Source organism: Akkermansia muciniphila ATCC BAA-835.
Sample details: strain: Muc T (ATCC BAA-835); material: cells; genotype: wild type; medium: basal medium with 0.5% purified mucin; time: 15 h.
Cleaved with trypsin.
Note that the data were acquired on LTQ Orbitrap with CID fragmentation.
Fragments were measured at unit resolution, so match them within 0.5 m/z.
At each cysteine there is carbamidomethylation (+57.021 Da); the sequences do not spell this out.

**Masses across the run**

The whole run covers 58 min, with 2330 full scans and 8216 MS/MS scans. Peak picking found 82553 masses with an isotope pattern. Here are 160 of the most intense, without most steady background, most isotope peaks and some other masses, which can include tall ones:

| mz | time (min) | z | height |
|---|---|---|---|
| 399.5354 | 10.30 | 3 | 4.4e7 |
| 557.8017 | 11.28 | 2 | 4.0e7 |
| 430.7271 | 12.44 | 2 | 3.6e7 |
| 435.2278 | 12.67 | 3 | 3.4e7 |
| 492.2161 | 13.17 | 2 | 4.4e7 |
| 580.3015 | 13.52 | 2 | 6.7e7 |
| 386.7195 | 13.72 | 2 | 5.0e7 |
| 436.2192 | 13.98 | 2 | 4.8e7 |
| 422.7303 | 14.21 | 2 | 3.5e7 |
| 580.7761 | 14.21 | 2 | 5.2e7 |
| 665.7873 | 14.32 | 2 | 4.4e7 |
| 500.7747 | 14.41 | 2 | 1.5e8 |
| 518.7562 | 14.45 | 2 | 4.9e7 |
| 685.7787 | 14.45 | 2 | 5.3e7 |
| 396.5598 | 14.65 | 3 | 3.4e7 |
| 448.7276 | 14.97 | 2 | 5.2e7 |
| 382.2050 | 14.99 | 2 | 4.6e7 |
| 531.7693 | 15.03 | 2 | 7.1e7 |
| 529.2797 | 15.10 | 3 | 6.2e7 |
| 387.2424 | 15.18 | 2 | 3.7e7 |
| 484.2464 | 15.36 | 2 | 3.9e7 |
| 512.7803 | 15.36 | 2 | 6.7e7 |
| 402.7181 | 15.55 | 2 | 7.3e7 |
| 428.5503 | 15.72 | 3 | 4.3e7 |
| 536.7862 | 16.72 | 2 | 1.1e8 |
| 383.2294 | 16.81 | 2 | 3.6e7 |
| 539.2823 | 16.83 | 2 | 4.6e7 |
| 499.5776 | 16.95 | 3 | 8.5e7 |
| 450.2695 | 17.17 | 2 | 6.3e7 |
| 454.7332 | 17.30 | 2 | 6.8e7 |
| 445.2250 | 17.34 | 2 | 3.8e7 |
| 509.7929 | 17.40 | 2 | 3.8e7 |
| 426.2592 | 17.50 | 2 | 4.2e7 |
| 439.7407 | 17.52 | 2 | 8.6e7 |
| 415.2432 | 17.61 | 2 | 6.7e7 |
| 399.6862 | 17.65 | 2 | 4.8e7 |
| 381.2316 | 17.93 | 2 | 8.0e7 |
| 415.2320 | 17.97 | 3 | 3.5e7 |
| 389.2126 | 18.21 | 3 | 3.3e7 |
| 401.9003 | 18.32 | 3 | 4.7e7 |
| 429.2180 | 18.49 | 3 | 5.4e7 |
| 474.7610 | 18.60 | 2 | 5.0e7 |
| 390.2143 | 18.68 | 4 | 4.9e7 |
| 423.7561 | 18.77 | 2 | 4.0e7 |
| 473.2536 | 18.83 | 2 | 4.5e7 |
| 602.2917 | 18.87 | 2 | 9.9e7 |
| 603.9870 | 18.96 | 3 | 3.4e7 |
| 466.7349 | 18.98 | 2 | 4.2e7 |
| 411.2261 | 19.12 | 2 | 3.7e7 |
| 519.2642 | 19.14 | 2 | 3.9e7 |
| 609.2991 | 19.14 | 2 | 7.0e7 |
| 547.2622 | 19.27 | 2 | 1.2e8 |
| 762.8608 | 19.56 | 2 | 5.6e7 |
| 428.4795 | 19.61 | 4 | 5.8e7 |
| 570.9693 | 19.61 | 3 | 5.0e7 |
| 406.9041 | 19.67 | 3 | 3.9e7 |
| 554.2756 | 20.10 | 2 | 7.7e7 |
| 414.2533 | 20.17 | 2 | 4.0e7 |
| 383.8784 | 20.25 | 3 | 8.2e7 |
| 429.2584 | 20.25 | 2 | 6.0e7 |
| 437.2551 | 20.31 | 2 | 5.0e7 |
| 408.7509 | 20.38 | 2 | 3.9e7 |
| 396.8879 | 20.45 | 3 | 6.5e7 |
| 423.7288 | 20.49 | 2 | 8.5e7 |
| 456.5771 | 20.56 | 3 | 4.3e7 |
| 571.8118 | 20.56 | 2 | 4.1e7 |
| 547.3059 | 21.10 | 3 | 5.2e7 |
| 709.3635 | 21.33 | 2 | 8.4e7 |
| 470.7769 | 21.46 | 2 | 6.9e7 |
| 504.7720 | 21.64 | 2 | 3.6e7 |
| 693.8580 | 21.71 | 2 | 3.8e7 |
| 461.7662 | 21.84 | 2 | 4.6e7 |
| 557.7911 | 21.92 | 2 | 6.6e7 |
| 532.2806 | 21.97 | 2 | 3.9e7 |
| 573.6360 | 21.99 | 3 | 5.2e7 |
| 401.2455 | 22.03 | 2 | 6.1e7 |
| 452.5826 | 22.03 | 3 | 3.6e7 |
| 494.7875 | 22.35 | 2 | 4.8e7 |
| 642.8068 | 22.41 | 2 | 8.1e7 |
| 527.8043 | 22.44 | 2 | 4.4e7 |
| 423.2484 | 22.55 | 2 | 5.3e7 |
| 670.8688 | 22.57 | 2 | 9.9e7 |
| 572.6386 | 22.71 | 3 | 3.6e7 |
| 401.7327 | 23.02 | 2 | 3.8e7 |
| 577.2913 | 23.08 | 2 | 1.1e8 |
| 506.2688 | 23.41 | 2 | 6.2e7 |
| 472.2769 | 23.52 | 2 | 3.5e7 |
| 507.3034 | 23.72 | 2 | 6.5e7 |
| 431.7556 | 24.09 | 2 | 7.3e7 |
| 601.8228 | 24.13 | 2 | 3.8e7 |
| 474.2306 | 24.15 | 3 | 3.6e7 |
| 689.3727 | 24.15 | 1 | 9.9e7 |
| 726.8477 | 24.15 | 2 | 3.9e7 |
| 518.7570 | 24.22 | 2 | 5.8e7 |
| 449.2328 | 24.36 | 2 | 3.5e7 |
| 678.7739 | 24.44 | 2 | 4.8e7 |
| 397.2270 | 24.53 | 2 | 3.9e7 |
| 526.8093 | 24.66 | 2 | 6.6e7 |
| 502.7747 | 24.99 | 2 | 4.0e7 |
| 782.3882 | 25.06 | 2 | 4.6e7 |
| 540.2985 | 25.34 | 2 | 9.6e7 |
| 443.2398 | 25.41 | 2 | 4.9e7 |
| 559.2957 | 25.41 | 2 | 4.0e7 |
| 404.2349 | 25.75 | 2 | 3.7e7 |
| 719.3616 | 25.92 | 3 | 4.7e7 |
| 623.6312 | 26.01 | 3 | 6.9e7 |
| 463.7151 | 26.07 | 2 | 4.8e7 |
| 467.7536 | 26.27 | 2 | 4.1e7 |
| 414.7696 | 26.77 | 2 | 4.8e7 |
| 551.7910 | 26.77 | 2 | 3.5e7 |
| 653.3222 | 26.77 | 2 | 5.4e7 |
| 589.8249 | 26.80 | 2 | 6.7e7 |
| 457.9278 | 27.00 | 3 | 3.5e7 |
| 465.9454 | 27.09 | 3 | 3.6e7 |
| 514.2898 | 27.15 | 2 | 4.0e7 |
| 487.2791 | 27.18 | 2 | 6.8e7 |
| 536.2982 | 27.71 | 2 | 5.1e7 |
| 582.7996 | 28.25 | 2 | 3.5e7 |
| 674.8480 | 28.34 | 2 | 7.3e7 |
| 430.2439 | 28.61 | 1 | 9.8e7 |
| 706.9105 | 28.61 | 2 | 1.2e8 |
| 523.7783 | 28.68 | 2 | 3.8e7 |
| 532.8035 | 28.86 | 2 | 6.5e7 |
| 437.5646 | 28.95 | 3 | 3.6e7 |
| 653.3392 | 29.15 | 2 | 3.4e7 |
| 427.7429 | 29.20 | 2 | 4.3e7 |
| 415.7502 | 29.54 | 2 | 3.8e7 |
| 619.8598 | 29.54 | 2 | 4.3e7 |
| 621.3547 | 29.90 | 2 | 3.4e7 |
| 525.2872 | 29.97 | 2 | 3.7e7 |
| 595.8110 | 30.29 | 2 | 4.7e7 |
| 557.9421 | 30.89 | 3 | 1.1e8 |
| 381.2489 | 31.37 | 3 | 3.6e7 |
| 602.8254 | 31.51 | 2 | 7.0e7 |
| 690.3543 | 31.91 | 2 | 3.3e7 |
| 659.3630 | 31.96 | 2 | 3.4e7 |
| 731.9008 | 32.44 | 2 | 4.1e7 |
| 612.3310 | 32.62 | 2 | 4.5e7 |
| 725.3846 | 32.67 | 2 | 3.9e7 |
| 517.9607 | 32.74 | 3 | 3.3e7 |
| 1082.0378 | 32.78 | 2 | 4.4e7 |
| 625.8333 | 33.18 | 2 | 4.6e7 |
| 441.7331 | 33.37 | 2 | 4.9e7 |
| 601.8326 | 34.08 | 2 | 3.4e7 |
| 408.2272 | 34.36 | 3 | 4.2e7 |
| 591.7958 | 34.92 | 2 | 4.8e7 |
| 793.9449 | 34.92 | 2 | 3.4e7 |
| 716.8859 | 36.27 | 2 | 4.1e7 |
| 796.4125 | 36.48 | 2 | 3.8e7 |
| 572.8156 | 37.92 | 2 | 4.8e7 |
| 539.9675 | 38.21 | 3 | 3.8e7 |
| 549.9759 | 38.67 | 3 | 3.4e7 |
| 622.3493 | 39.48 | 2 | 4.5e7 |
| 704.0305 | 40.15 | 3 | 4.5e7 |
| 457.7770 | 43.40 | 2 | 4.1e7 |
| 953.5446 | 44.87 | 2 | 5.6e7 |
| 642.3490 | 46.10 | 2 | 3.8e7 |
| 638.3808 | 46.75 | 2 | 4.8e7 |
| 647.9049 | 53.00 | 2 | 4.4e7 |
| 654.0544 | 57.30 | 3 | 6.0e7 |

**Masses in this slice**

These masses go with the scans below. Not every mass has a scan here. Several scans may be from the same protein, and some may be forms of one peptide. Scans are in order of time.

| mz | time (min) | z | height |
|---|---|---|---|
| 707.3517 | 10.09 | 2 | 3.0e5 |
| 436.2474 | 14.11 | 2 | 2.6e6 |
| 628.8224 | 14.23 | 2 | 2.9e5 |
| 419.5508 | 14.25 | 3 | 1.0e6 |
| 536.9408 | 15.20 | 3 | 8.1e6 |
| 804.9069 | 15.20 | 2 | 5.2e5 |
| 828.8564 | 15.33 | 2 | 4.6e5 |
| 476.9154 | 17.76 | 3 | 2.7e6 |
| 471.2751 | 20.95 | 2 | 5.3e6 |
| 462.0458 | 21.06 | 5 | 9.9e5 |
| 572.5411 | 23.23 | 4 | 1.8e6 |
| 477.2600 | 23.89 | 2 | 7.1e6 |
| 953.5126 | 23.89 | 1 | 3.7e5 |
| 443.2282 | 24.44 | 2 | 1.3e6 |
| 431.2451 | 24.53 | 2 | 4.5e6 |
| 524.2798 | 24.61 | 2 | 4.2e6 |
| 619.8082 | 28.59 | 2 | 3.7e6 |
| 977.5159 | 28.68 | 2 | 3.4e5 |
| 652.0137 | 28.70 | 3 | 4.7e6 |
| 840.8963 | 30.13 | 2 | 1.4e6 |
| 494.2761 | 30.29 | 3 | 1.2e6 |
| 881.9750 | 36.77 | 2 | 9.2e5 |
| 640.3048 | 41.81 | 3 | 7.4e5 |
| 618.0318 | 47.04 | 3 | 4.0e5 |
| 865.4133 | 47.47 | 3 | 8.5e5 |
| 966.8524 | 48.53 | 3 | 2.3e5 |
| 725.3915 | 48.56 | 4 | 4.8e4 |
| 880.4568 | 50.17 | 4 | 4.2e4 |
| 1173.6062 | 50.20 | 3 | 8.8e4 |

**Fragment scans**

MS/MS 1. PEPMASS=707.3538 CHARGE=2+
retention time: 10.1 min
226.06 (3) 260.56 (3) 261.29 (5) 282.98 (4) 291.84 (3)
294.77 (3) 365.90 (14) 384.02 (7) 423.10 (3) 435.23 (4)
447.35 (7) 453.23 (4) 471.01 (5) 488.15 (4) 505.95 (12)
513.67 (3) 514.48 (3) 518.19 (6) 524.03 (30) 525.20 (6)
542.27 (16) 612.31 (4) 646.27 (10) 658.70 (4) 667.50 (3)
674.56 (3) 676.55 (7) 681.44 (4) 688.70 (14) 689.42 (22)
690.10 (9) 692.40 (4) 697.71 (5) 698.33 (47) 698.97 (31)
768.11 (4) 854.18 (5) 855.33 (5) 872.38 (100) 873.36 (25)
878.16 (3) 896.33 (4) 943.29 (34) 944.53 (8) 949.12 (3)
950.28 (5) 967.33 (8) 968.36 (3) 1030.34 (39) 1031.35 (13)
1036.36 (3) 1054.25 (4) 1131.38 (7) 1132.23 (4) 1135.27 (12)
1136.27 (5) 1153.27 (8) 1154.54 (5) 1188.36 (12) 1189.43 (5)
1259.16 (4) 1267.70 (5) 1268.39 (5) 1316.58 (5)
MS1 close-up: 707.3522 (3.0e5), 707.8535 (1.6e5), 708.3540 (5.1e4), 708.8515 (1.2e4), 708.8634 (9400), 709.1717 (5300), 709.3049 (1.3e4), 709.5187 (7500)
Candidate: PGAGTSAPEQASVNK
How sure: almost certain
From: Membrane protein insertase YidC (yidC, B2URJ4)
Labelled peaks:
872.38 y8+
698.33 precursor-H2O++
1030.34 y10+
943.29 y9+
524.03 b7-H2O+
873.36 y8+ 13C
542.27 b7+
365.90 b5-H2O+
1031.35 y10+ 13C
1135.27 b13-H2O+
1188.36 y12+
646.27 y6+
1153.27 b13+
967.33 b11+
384.02 b5+
1131.38 y11+
525.20 b7-H2O+ 13C
518.19 y5+
950.28 b11-NH3+
1316.58 y14+
471.01 b6+
854.18 y8-H2O+
1189.43 y12+ 13C
658.70 y14++
896.33 b10+
1054.25 b12+
1132.23 y11+ 13C
453.23 b6-H2O+
282.98 b4+
768.11 b9+
226.06 b3+
968.36 b11+ 13C
1036.36 b12-H2O+
878.16 b10-H2O+

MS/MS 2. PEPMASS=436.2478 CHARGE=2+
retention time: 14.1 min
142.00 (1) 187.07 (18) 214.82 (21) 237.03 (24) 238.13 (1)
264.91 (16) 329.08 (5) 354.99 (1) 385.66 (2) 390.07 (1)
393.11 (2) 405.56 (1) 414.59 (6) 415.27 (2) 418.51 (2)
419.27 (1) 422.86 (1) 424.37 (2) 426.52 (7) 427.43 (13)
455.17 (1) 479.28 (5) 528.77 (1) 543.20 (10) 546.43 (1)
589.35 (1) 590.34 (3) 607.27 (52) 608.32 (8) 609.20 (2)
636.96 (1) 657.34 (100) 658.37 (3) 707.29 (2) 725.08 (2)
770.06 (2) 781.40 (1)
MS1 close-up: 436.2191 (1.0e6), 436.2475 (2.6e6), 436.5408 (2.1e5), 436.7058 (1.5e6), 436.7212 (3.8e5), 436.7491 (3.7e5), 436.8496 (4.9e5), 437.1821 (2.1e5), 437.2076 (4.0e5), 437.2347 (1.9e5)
Candidate: TINPEAVK
How sure: more likely than not
From: Sel1 domain protein repeat-containing protein (Amuc_2163, B2UPU2), if the peptide is right
Labelled peaks:
657.34 y6+
214.82 b2+ or y4-H2O++
187.07 a2+
427.43 precursor-H2O++
543.20 y5+
329.08 b3+
658.37 y6+ 13C

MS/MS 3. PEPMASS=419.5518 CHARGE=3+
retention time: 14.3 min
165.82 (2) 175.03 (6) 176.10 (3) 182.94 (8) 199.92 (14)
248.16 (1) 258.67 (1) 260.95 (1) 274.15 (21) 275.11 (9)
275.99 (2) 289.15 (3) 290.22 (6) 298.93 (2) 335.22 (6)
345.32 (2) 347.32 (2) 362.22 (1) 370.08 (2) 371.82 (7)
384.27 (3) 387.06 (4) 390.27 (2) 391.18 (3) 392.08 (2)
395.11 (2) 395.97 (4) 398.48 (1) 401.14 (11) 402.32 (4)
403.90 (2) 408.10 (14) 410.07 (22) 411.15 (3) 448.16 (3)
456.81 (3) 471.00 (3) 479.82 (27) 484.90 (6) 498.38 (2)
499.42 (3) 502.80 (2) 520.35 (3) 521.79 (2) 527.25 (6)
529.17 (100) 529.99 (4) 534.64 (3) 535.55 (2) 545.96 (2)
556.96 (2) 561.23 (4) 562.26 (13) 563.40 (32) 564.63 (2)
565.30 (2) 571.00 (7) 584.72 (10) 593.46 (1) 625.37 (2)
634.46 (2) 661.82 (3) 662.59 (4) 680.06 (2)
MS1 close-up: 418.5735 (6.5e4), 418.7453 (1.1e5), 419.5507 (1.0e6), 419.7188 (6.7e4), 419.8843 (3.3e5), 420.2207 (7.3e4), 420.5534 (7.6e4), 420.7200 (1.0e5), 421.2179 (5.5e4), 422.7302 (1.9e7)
Candidate: AQVWTHGGVSSK
How sure: highly likely
From: beta-N-acetylhexosaminidase (Amuc_1032, B2UQX3)
Labelled peaks:
529.17 y10++
479.82 y9++
410.07 b8-H2O++
199.92 b2+
584.72 y11-H2O++ or y11-NH3++
182.94 b2-NH3+

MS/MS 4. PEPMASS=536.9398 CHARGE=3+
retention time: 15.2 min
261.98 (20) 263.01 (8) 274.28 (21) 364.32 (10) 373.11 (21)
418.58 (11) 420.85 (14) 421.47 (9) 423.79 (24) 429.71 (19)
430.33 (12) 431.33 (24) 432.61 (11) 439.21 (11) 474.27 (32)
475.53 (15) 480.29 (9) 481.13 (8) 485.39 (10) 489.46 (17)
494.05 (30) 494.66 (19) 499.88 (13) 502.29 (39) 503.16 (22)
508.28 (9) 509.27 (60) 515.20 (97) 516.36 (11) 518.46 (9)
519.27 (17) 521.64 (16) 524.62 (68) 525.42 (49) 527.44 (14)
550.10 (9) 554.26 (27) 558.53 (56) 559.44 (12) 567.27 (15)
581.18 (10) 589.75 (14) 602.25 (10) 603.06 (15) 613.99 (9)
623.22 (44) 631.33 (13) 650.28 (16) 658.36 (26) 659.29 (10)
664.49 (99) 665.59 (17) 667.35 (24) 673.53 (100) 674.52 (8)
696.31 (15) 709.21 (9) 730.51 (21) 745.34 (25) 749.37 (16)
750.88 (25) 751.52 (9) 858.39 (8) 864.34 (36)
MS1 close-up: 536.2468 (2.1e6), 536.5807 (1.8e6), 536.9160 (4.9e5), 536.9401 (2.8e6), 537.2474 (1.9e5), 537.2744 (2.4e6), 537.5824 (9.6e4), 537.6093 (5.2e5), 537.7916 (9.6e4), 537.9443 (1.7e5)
Candidate: VADHNITINEAQQR
How sure: highly likely
From: Membrane protein insertase YidC (yidC, B2URJ4)
Labelled peaks:
502.29 y4+
864.34 b8+
554.26 b10++
745.34 y6+
431.33 y3+
429.71 y7++
650.28 b6+
589.75 b11++
631.33 y5+
480.29 y8++ or y12+++
858.39 y7+

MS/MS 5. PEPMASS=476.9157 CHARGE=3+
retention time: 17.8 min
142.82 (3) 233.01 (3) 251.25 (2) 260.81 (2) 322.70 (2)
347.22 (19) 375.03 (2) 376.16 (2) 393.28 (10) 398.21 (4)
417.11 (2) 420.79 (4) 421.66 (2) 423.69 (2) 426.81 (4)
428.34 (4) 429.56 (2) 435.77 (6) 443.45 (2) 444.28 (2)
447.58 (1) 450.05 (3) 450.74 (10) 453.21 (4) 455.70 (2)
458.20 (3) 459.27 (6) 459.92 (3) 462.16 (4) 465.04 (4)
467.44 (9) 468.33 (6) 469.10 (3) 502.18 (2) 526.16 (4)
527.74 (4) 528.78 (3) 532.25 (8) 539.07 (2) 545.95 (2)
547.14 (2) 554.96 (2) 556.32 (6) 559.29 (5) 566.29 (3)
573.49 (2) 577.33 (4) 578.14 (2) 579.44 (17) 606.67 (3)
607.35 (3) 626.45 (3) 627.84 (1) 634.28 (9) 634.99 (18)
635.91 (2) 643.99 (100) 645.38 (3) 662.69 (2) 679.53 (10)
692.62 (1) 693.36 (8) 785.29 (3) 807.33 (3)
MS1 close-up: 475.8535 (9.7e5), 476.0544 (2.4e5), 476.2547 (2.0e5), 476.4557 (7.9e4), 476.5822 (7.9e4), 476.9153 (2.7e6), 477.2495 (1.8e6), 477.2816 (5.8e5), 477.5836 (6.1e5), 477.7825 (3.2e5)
Candidate: AAETRDPEALVEK
How sure: almost certain
From: Sel1 domain protein repeat-containing protein (Amuc_2163, B2UPU2)
Labelled peaks:
643.99 y11++
347.22 y9-H2O+++ or y9-NH3+++
634.99 y11-H2O++
579.44 y10++
393.28 y7++
450.74 y8++
679.53 y12++
435.77 b8++
559.29 y5+
527.74 b10++
577.33 b11++

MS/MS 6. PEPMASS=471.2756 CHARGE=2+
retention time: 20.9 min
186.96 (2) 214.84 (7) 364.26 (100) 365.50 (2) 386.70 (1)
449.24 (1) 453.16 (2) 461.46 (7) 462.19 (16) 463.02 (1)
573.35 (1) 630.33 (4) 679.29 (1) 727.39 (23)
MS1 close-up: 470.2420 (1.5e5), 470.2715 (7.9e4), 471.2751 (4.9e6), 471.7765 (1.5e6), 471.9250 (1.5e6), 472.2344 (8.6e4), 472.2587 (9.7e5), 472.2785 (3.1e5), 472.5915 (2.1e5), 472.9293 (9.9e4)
Candidate: LTPGGVELR
How sure: highly likely
From: beta-N-acetylhexosaminidase (Amuc_1032, B2UQX3)
Labelled peaks:
364.26 y7++
727.39 y7+
462.19 precursor-H2O++
214.84 b2+
630.33 y6+
186.96 a2+

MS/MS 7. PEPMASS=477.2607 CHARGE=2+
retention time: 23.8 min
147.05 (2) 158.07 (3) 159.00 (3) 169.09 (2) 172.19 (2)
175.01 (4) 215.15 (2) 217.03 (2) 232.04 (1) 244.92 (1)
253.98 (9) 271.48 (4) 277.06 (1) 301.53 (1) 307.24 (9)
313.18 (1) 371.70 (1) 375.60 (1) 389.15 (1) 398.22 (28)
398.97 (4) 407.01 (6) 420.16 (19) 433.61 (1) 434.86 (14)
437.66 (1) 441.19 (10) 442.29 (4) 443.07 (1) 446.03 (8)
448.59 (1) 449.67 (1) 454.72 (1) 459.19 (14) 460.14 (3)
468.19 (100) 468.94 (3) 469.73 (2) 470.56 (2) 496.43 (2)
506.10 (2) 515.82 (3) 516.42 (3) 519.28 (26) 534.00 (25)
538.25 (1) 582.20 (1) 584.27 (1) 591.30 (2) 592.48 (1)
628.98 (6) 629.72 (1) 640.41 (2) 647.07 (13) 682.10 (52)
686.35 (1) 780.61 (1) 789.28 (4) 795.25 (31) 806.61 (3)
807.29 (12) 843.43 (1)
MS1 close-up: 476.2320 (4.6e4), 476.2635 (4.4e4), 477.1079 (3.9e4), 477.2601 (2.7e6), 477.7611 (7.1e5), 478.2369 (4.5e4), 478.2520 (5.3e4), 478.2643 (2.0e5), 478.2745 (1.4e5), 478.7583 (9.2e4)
Candidate: GTLYVICK
How sure: almost certain
From: Large ribosomal subunit protein bL36 (rpmJ, B2ULH4)
Labelled peaks:
468.19 precursor-H2O++
682.10 y5+
795.25 y6+
398.22 y6++
519.28 y4+
534.00 b5+
420.16 y3+
434.86 b4+
647.07 b6+
807.29 b7+
253.98 b3-H2O+
307.24 y2+
407.01 a4+
789.28 b7-H2O+
147.05 y1+
506.10 a5+

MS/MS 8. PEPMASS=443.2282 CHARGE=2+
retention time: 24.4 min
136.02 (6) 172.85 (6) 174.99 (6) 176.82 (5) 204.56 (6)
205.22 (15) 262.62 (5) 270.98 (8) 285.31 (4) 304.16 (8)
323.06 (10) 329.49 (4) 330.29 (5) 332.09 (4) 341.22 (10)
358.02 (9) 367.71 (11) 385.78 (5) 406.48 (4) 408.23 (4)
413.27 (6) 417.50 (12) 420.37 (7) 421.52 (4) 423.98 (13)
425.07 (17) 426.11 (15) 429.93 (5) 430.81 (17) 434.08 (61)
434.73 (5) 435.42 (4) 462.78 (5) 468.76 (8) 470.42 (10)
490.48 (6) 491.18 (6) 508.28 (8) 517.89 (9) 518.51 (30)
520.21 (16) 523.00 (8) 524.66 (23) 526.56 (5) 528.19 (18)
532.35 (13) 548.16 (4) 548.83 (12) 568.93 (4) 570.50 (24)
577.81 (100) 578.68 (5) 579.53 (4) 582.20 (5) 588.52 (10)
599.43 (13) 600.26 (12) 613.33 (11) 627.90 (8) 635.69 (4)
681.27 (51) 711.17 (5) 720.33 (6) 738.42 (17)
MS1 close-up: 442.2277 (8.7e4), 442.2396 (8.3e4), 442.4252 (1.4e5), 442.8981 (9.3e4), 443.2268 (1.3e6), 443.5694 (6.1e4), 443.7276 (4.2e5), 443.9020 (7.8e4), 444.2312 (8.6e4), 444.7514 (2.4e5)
Candidate: FGYTLER
How sure: almost certain
From: beta-N-acetylhexosaminidase (Amuc_1032, B2UQX3)
Labelled peaks:
434.08 precursor-H2O++
681.27 y5+
518.51 y4+
738.42 y6+
205.22 b2+
417.50 y3+
341.22 y5++
304.16 y2+
136.02 Imm-Y

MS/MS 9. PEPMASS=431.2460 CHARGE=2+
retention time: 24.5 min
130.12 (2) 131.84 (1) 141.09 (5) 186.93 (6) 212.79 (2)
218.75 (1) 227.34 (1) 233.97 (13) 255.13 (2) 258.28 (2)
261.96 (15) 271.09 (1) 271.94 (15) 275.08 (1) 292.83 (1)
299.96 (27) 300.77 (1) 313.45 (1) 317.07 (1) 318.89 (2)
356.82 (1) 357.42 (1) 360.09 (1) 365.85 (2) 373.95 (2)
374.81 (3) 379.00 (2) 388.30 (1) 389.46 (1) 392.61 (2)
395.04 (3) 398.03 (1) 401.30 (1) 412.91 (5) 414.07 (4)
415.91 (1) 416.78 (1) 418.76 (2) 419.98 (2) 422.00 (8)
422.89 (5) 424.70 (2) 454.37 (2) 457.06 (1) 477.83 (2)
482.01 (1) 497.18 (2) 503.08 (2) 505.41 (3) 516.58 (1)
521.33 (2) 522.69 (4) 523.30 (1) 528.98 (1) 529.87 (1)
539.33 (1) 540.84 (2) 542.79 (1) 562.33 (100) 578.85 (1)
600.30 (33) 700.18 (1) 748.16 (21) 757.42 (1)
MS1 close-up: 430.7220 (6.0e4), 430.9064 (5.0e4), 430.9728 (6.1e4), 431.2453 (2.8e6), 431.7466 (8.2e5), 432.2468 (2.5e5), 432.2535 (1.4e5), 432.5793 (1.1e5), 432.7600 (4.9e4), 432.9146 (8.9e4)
Candidate: IWGSLSAK
How sure: about even
Labelled peaks:
562.33 y6+
299.96 b2+
748.16 y7+
271.94 a2+
422.00 precursor-H2O++
374.81 y7++
505.41 y5+
365.85 y7-H2O++

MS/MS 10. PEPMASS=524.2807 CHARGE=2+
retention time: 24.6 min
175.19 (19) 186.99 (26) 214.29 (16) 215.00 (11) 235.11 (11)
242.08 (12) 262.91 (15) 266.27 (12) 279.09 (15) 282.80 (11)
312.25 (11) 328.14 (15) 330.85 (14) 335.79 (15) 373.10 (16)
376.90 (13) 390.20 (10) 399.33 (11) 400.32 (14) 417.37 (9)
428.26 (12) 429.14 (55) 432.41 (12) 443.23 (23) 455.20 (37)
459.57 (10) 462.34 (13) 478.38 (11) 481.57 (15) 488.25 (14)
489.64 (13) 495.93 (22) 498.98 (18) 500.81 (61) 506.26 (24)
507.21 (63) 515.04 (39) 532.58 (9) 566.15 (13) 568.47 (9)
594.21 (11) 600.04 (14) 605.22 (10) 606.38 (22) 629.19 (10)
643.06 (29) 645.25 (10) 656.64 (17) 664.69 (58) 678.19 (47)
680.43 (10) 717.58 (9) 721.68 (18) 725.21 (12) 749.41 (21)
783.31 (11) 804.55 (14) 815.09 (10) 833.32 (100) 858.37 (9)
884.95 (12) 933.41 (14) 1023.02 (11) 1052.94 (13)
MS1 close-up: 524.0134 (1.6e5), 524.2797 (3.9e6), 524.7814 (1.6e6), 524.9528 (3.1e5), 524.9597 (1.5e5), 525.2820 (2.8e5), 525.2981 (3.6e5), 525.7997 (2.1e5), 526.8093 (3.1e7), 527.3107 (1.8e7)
Candidate: TLLNDCLAK
How sure: highly likely
From: Sel1 domain protein repeat-containing protein (Amuc_2163, B2UPU2)
Labelled peaks:
833.32 y7+
515.04 precursor-H2O++
186.99 a2+
606.38 y5+
328.14 b3+
215.00 b2+
417.37 y7++

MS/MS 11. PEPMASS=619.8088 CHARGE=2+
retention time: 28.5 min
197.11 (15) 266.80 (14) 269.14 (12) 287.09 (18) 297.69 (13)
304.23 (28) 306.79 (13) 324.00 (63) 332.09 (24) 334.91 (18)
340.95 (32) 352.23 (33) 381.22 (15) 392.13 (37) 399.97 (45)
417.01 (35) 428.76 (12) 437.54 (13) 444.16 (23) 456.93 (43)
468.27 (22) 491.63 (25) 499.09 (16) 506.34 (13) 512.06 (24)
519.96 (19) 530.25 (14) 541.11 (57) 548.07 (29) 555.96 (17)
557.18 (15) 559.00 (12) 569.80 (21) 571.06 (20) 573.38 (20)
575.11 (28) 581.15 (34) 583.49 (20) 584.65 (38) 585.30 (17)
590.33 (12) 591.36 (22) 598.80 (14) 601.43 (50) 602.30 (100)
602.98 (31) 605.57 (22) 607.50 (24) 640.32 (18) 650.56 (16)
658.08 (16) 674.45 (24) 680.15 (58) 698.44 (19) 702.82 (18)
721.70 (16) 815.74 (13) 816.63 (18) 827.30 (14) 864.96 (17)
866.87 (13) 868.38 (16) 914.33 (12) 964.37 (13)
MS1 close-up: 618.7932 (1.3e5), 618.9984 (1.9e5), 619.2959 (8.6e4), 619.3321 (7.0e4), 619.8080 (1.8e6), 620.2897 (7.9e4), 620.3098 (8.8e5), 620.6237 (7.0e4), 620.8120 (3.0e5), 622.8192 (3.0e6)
Candidate: ELQDLVAYCK
How sure: highly likely
From: beta-N-acetylhexosaminidase (Amuc_1032, B2UQX3)
Labelled peaks:
541.11 y4+
468.27 b4-H2O+
698.44 b6+
640.32 y5+
868.38 y7+

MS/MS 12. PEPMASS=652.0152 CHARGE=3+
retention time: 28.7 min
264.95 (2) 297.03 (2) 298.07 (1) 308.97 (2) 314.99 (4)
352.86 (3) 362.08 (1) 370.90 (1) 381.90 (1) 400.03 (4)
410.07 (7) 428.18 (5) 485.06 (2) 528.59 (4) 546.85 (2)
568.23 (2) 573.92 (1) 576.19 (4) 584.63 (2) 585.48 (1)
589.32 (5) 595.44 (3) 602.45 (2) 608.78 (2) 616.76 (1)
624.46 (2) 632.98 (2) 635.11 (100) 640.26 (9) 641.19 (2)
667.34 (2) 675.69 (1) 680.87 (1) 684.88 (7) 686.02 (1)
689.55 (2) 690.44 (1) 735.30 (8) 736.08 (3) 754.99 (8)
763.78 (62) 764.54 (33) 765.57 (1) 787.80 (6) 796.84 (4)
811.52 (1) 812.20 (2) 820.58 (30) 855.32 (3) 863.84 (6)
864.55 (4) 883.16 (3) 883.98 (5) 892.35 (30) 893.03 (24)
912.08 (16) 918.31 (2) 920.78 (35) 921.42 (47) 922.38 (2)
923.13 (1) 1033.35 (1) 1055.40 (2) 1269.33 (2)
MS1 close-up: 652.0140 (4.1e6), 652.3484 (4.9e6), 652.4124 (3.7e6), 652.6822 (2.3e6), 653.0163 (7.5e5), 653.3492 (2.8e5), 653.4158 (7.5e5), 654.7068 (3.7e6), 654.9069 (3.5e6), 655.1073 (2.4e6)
Candidate: IGGSIGTVTLHNDIVDSQK
How sure: almost certain
From: Membrane protein insertase YidC (yidC, B2URJ4)
Labelled peaks:
635.11 y11++
763.78 y14++
921.42 y18++
820.58 y15++
892.35 y17++
912.08 y18-H2O++
735.30 y13++
754.99 y14-H2O++
410.07 b5-H2O+
684.88 y12++
863.84 y16++
787.80 b16-H2O++
428.18 b5+
796.84 b16++
314.99 b4+
595.44 y17+++
918.31 y8+
584.63 y10++
485.06 b6+
568.23 b7-H2O+
667.34 b8-H2O+

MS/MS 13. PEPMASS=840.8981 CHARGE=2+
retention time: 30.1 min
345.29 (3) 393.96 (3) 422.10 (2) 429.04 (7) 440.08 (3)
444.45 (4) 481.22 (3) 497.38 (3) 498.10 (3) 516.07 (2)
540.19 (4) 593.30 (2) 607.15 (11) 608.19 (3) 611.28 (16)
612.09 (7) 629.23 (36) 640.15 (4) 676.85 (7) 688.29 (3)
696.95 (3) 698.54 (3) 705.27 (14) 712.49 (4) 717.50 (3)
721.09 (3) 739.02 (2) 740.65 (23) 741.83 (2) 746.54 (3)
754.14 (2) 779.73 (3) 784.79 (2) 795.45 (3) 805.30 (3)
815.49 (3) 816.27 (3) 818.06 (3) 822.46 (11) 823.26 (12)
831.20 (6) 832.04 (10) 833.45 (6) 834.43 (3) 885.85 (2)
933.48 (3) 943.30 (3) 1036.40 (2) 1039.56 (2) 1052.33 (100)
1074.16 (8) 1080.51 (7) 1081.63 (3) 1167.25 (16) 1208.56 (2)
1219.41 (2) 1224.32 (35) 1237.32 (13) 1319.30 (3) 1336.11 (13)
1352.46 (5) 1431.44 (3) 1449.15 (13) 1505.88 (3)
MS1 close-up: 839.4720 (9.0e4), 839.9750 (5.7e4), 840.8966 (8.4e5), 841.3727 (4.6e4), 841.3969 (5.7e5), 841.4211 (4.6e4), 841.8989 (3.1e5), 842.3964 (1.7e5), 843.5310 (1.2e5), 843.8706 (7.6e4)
Candidate: LSAGQGDPCGMYVLGR
How sure: almost certain
From: Sel1 domain protein repeat-containing protein (Amuc_2163, B2UPU2)
Labelled peaks:
1052.33 y9+
629.23 b7+
1224.32 y11+
740.65 y14++
1167.25 y10+
611.28 b7-H2O+
705.27 y13++
1336.11 b13+
1237.32 b12+
607.15 y5+
832.04 precursor-H2O++
1074.16 b11+
429.04 a5+
676.85 y12++
1352.46 y12+
943.30 b10+
1431.44 b14-H2O+
721.09 y6-NH3+
440.08 b5-NH3+
1319.30 b13-NH3+
608.19 y5+ 13C
1219.41 b12-H2O+

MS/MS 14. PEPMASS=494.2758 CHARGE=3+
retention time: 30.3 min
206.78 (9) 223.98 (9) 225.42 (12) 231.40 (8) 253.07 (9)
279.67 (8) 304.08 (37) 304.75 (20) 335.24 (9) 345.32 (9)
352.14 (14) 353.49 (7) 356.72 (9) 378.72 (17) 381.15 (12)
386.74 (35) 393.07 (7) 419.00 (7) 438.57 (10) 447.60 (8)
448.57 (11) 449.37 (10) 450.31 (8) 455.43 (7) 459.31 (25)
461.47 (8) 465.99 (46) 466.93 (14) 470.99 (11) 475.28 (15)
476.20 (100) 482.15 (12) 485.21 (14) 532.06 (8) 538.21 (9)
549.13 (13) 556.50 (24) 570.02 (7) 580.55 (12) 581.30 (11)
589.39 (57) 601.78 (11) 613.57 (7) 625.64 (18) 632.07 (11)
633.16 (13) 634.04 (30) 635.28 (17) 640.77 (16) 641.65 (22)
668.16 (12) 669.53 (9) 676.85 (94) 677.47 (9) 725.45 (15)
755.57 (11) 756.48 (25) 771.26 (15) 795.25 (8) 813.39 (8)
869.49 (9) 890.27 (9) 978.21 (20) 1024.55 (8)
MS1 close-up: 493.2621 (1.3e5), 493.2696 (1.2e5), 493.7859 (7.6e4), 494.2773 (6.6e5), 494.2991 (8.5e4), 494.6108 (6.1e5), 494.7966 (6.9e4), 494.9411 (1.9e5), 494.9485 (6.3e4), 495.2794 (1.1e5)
Candidate: KAALDLLSLHDER
How sure: almost certain
From: Sel1 domain protein repeat-containing protein (Amuc_2163, B2UPU2)
Labelled peaks:
676.85 y12++
589.39 b11++
304.08 y2+
756.48 y6+
641.65 y11++
378.72 y6++
725.45 b7+
580.55 b11-H2O++
669.53 y5+
869.49 y7+
335.24 y5++
253.07 y6+++ or b3-H2O+
538.21 y4-H2O+
532.06 b10++
419.00 y3+

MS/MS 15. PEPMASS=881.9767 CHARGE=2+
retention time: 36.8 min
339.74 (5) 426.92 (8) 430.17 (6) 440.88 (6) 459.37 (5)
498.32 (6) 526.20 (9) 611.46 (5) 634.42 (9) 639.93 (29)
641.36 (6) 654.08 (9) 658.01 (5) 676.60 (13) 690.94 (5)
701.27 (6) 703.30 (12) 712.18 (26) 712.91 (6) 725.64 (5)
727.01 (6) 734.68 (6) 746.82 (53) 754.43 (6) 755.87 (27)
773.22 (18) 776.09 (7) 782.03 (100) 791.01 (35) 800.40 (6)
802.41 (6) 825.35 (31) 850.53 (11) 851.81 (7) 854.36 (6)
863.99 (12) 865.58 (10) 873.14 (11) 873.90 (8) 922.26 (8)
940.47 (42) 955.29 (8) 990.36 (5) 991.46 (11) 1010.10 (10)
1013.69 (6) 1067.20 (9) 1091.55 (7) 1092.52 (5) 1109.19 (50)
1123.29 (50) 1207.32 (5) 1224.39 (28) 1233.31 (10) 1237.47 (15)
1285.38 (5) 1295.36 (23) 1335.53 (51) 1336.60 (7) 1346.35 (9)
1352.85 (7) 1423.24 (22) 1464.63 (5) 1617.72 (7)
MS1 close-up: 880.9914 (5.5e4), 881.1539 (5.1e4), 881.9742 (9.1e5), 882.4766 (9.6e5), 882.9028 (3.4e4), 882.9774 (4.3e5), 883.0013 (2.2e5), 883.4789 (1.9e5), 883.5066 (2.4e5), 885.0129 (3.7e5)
Candidate: KAASGDQDALSQLAFIK
How sure: highly likely
From: Sel1 domain protein repeat-containing protein (Amuc_2163, B2UPU2)
Labelled peaks:
746.82 y14++
940.47 b10-NH3+
773.22 b8+
703.30 y13++
873.14 precursor-H2O++
1617.72 y16-NH3+
641.36 b7-NH3+

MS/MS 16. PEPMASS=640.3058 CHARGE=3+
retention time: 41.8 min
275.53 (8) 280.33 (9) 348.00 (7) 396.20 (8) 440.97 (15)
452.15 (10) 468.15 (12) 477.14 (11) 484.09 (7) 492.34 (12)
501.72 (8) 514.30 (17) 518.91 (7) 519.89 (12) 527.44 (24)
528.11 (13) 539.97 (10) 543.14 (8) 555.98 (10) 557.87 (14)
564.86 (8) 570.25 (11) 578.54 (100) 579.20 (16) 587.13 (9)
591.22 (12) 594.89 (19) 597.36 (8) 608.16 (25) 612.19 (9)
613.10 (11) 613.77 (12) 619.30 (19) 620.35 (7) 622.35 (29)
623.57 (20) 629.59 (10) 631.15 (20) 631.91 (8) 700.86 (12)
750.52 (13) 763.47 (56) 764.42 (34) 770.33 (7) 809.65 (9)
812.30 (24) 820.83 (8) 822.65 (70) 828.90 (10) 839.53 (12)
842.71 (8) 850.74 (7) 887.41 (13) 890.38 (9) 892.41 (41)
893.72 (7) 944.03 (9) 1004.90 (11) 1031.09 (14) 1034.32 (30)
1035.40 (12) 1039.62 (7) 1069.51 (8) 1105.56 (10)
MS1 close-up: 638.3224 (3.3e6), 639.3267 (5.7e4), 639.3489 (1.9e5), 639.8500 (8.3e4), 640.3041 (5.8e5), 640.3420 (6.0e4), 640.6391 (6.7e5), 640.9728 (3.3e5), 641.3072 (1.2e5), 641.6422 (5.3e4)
Candidate: RPVDPEDAFEPFGWEK
How sure: almost certain
From: Amino acid permease-associated region (Amuc_0037, B2UL95)
Labelled peaks:
578.54 b10++
822.65 b14++
763.47 y6+
892.41 y7+
764.42 y6+ 13C
514.30 b9++
440.97 b8++
468.15 b4+
613.77 y10++
700.86 b12++
555.98 y9++
348.00 b6++
1039.62 y8+

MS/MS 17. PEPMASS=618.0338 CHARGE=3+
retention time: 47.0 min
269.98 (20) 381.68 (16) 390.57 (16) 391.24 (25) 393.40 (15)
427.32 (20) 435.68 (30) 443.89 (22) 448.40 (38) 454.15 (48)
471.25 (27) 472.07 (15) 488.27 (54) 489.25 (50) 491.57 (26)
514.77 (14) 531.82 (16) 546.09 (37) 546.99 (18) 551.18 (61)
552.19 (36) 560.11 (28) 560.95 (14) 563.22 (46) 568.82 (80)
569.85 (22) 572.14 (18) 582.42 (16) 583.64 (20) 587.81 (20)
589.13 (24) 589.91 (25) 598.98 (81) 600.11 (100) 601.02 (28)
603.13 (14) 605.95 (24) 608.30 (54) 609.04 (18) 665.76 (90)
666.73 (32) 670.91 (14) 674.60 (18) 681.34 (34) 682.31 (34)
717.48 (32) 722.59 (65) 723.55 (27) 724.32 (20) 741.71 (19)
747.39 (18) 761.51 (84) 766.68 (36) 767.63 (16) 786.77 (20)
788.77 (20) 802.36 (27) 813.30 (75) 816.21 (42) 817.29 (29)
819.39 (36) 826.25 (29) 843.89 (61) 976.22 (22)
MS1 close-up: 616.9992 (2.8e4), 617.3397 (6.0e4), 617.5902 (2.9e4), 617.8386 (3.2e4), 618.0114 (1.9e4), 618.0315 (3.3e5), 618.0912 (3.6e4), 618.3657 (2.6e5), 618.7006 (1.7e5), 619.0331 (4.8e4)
Candidate: no peptide assigned

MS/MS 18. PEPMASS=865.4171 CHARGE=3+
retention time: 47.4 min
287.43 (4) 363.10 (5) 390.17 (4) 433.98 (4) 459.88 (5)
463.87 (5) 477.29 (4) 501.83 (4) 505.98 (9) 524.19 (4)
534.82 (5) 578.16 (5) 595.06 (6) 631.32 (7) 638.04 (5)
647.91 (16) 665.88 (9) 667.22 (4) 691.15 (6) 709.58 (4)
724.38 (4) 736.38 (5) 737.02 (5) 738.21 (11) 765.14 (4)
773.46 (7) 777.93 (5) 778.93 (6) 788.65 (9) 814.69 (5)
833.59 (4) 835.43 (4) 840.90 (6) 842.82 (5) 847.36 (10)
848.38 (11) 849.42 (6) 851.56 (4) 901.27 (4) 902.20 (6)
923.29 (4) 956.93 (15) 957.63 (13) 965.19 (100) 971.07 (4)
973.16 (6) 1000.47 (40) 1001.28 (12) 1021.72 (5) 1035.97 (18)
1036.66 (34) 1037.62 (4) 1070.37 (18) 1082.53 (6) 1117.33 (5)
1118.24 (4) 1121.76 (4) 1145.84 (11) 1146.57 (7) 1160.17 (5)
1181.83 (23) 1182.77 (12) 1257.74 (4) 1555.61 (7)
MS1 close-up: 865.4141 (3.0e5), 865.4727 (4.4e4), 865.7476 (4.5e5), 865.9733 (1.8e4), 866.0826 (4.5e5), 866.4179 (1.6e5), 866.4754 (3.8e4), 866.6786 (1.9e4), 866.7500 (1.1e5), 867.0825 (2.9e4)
Candidate: unassigned

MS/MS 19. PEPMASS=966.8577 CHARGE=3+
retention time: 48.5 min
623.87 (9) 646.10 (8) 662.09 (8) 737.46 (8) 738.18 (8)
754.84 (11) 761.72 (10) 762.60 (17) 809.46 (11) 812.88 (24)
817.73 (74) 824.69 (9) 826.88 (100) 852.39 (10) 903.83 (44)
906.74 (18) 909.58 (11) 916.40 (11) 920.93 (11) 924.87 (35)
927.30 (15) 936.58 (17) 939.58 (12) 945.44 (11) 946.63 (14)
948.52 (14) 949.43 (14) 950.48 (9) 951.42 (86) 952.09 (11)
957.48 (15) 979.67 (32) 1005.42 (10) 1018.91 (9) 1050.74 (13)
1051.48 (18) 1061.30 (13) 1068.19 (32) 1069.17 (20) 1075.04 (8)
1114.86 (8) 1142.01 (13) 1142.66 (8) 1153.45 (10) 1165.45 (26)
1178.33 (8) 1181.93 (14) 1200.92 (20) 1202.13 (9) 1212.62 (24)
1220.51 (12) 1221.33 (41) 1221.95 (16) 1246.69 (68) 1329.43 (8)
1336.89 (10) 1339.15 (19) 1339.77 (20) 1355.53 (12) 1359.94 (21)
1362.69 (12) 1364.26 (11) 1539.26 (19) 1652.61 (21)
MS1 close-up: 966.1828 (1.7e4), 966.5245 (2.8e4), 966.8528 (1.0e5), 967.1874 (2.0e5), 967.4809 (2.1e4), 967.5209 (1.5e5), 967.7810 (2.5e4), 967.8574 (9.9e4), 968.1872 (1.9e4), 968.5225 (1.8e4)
Candidate: FGTPGNESLEHVEAALPVAPEALAPIIR
How sure: highly likely
From: SufBD protein (Amuc_0489, B2UNV7)
Labelled peaks:
826.88 b16++
951.42 b19-H2O++
1246.69 y12+
924.87 b18++
979.67 y9+
1165.45 b23++
1652.61 b16+
1359.94 y13+
1050.74 y10+
1220.51 y23++
1362.69 b27++
623.87 y12++

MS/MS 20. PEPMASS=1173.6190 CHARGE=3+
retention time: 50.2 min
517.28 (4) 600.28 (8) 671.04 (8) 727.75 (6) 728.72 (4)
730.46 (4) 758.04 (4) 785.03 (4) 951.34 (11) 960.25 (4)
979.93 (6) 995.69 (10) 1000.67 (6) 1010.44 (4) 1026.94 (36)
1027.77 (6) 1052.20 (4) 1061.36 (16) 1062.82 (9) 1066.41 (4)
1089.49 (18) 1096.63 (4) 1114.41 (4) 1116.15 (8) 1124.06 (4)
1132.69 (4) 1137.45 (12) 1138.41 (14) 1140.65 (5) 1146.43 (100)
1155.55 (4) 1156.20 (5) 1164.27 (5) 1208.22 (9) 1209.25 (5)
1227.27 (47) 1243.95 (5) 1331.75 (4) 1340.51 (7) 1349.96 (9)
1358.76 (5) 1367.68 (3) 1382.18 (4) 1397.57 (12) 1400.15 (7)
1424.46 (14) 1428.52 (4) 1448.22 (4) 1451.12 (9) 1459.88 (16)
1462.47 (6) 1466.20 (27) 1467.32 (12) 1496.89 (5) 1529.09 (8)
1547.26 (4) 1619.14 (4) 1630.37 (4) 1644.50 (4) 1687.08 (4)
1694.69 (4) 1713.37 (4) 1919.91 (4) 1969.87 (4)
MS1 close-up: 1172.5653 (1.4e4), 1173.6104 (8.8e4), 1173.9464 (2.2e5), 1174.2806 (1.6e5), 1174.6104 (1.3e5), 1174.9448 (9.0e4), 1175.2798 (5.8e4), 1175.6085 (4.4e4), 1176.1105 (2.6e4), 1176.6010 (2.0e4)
Candidate: QEFPLTHEGNTLVPGVTVAMGIPNLTMAPNEIK
How sure: highly likely
From: Membrane protein insertase YidC (yidC, B2URJ4)
Labelled peaks:
1146.43 b22++
1227.27 y11+
1026.94 y20++
1459.88 b28++
1061.36 b20++
1424.46 b27++
1397.57 y13+
1137.45 b22-H2O++
951.34 b18-H2O++
995.69 b19++
1451.12 b28-H2O++
1349.96 b26-H2O++
600.28 y5+
1340.51 y12+
960.25 b18++
1630.37 b31++
1919.91 b18+
1367.68 b12+

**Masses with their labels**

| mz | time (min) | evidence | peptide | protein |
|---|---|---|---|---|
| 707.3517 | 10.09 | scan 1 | PGAGTSAPEQASVNK | yidC |
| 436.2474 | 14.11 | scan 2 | TINPEAVK (uncertain) | Sel1 domain protein repeat-containing protein (B2UPU2), if the peptide is right |
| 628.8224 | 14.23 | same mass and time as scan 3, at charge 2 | AQVWTHGGVSSK | beta-N-acetylhexosaminidase (B2UQX3) |
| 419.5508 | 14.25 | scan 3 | AQVWTHGGVSSK | beta-N-acetylhexosaminidase (B2UQX3) |
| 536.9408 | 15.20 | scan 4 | VADHNITINEAQQR | yidC |
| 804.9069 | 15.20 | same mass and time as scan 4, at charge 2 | VADHNITINEAQQR | yidC |
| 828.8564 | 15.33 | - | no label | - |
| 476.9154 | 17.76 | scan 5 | AAETRDPEALVEK | Sel1 domain protein repeat-containing protein (B2UPU2) |
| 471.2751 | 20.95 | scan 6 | LTPGGVELR | beta-N-acetylhexosaminidase (B2UQX3) |
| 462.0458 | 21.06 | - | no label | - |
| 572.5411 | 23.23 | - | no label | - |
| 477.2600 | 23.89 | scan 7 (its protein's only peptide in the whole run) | GTLYVICK | rpmJ (rests on one peptide) |
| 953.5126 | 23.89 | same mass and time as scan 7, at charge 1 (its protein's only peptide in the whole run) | GTLYVICK | rpmJ (rests on one peptide) |
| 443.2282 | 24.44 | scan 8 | FGYTLER | beta-N-acetylhexosaminidase (B2UQX3) |
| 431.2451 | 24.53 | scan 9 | IWGSLSAK (uncertain) | - |
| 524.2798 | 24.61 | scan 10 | TLLNDCLAK | Sel1 domain protein repeat-containing protein (B2UPU2) |
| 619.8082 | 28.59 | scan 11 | ELQDLVAYCK | beta-N-acetylhexosaminidase (B2UQX3) |
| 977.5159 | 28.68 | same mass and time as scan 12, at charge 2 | IGGSIGTVTLHNDIVDSQK | yidC |
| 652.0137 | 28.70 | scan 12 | IGGSIGTVTLHNDIVDSQK | yidC |
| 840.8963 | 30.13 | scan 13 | LSAGQGDPCGMYVLGR | Sel1 domain protein repeat-containing protein (B2UPU2) |
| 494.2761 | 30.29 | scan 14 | KAALDLLSLHDER | Sel1 domain protein repeat-containing protein (B2UPU2) |
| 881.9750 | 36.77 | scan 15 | KAASGDQDALSQLAFIK | Sel1 domain protein repeat-containing protein (B2UPU2) |
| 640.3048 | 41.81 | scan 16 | RPVDPEDAFEPFGWEK | Amino acid permease-associated region (B2UL95) |
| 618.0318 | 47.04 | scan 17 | no label | - |
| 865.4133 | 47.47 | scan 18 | no label | - |
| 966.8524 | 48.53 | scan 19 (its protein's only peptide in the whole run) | FGTPGNESLEHVEAALPVAPEALAPIIR | SufBD protein (B2UNV7) (rests on one peptide) |
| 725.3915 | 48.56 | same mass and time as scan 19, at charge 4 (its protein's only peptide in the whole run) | FGTPGNESLEHVEAALPVAPEALAPIIR | SufBD protein (B2UNV7) (rests on one peptide) |
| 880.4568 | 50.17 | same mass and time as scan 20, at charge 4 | QEFPLTHEGNTLVPGVTVAMGIPNLTMAPNEIK | yidC |
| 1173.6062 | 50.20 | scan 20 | QEFPLTHEGNTLVPGVTVAMGIPNLTMAPNEIK | yidC |

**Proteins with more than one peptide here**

- Scans 1, 4, 12 and 20: 4 peptides of Membrane protein insertase YidC (yidC, B2URJ4). These scans cover residues 52-66, 99-131 and 307-339 of its 628 residues.
- Scans 3, 6, 8 and 11: 4 peptides of beta-N-acetylhexosaminidase (Amuc_1032, B2UQX3). These scans cover residues 61-69, 191-200, 233-244 and 479-485 of its 518 residues.
- Scans 5, 10, 13, 14 and 15: 5 peptides of Sel1 domain protein repeat-containing protein (Amuc_2163, B2UPU2). These scans cover residues 175-191, 343-355, 462-470, 537-552 and 785-797 of its 920 residues. Scan 2 may belong here too.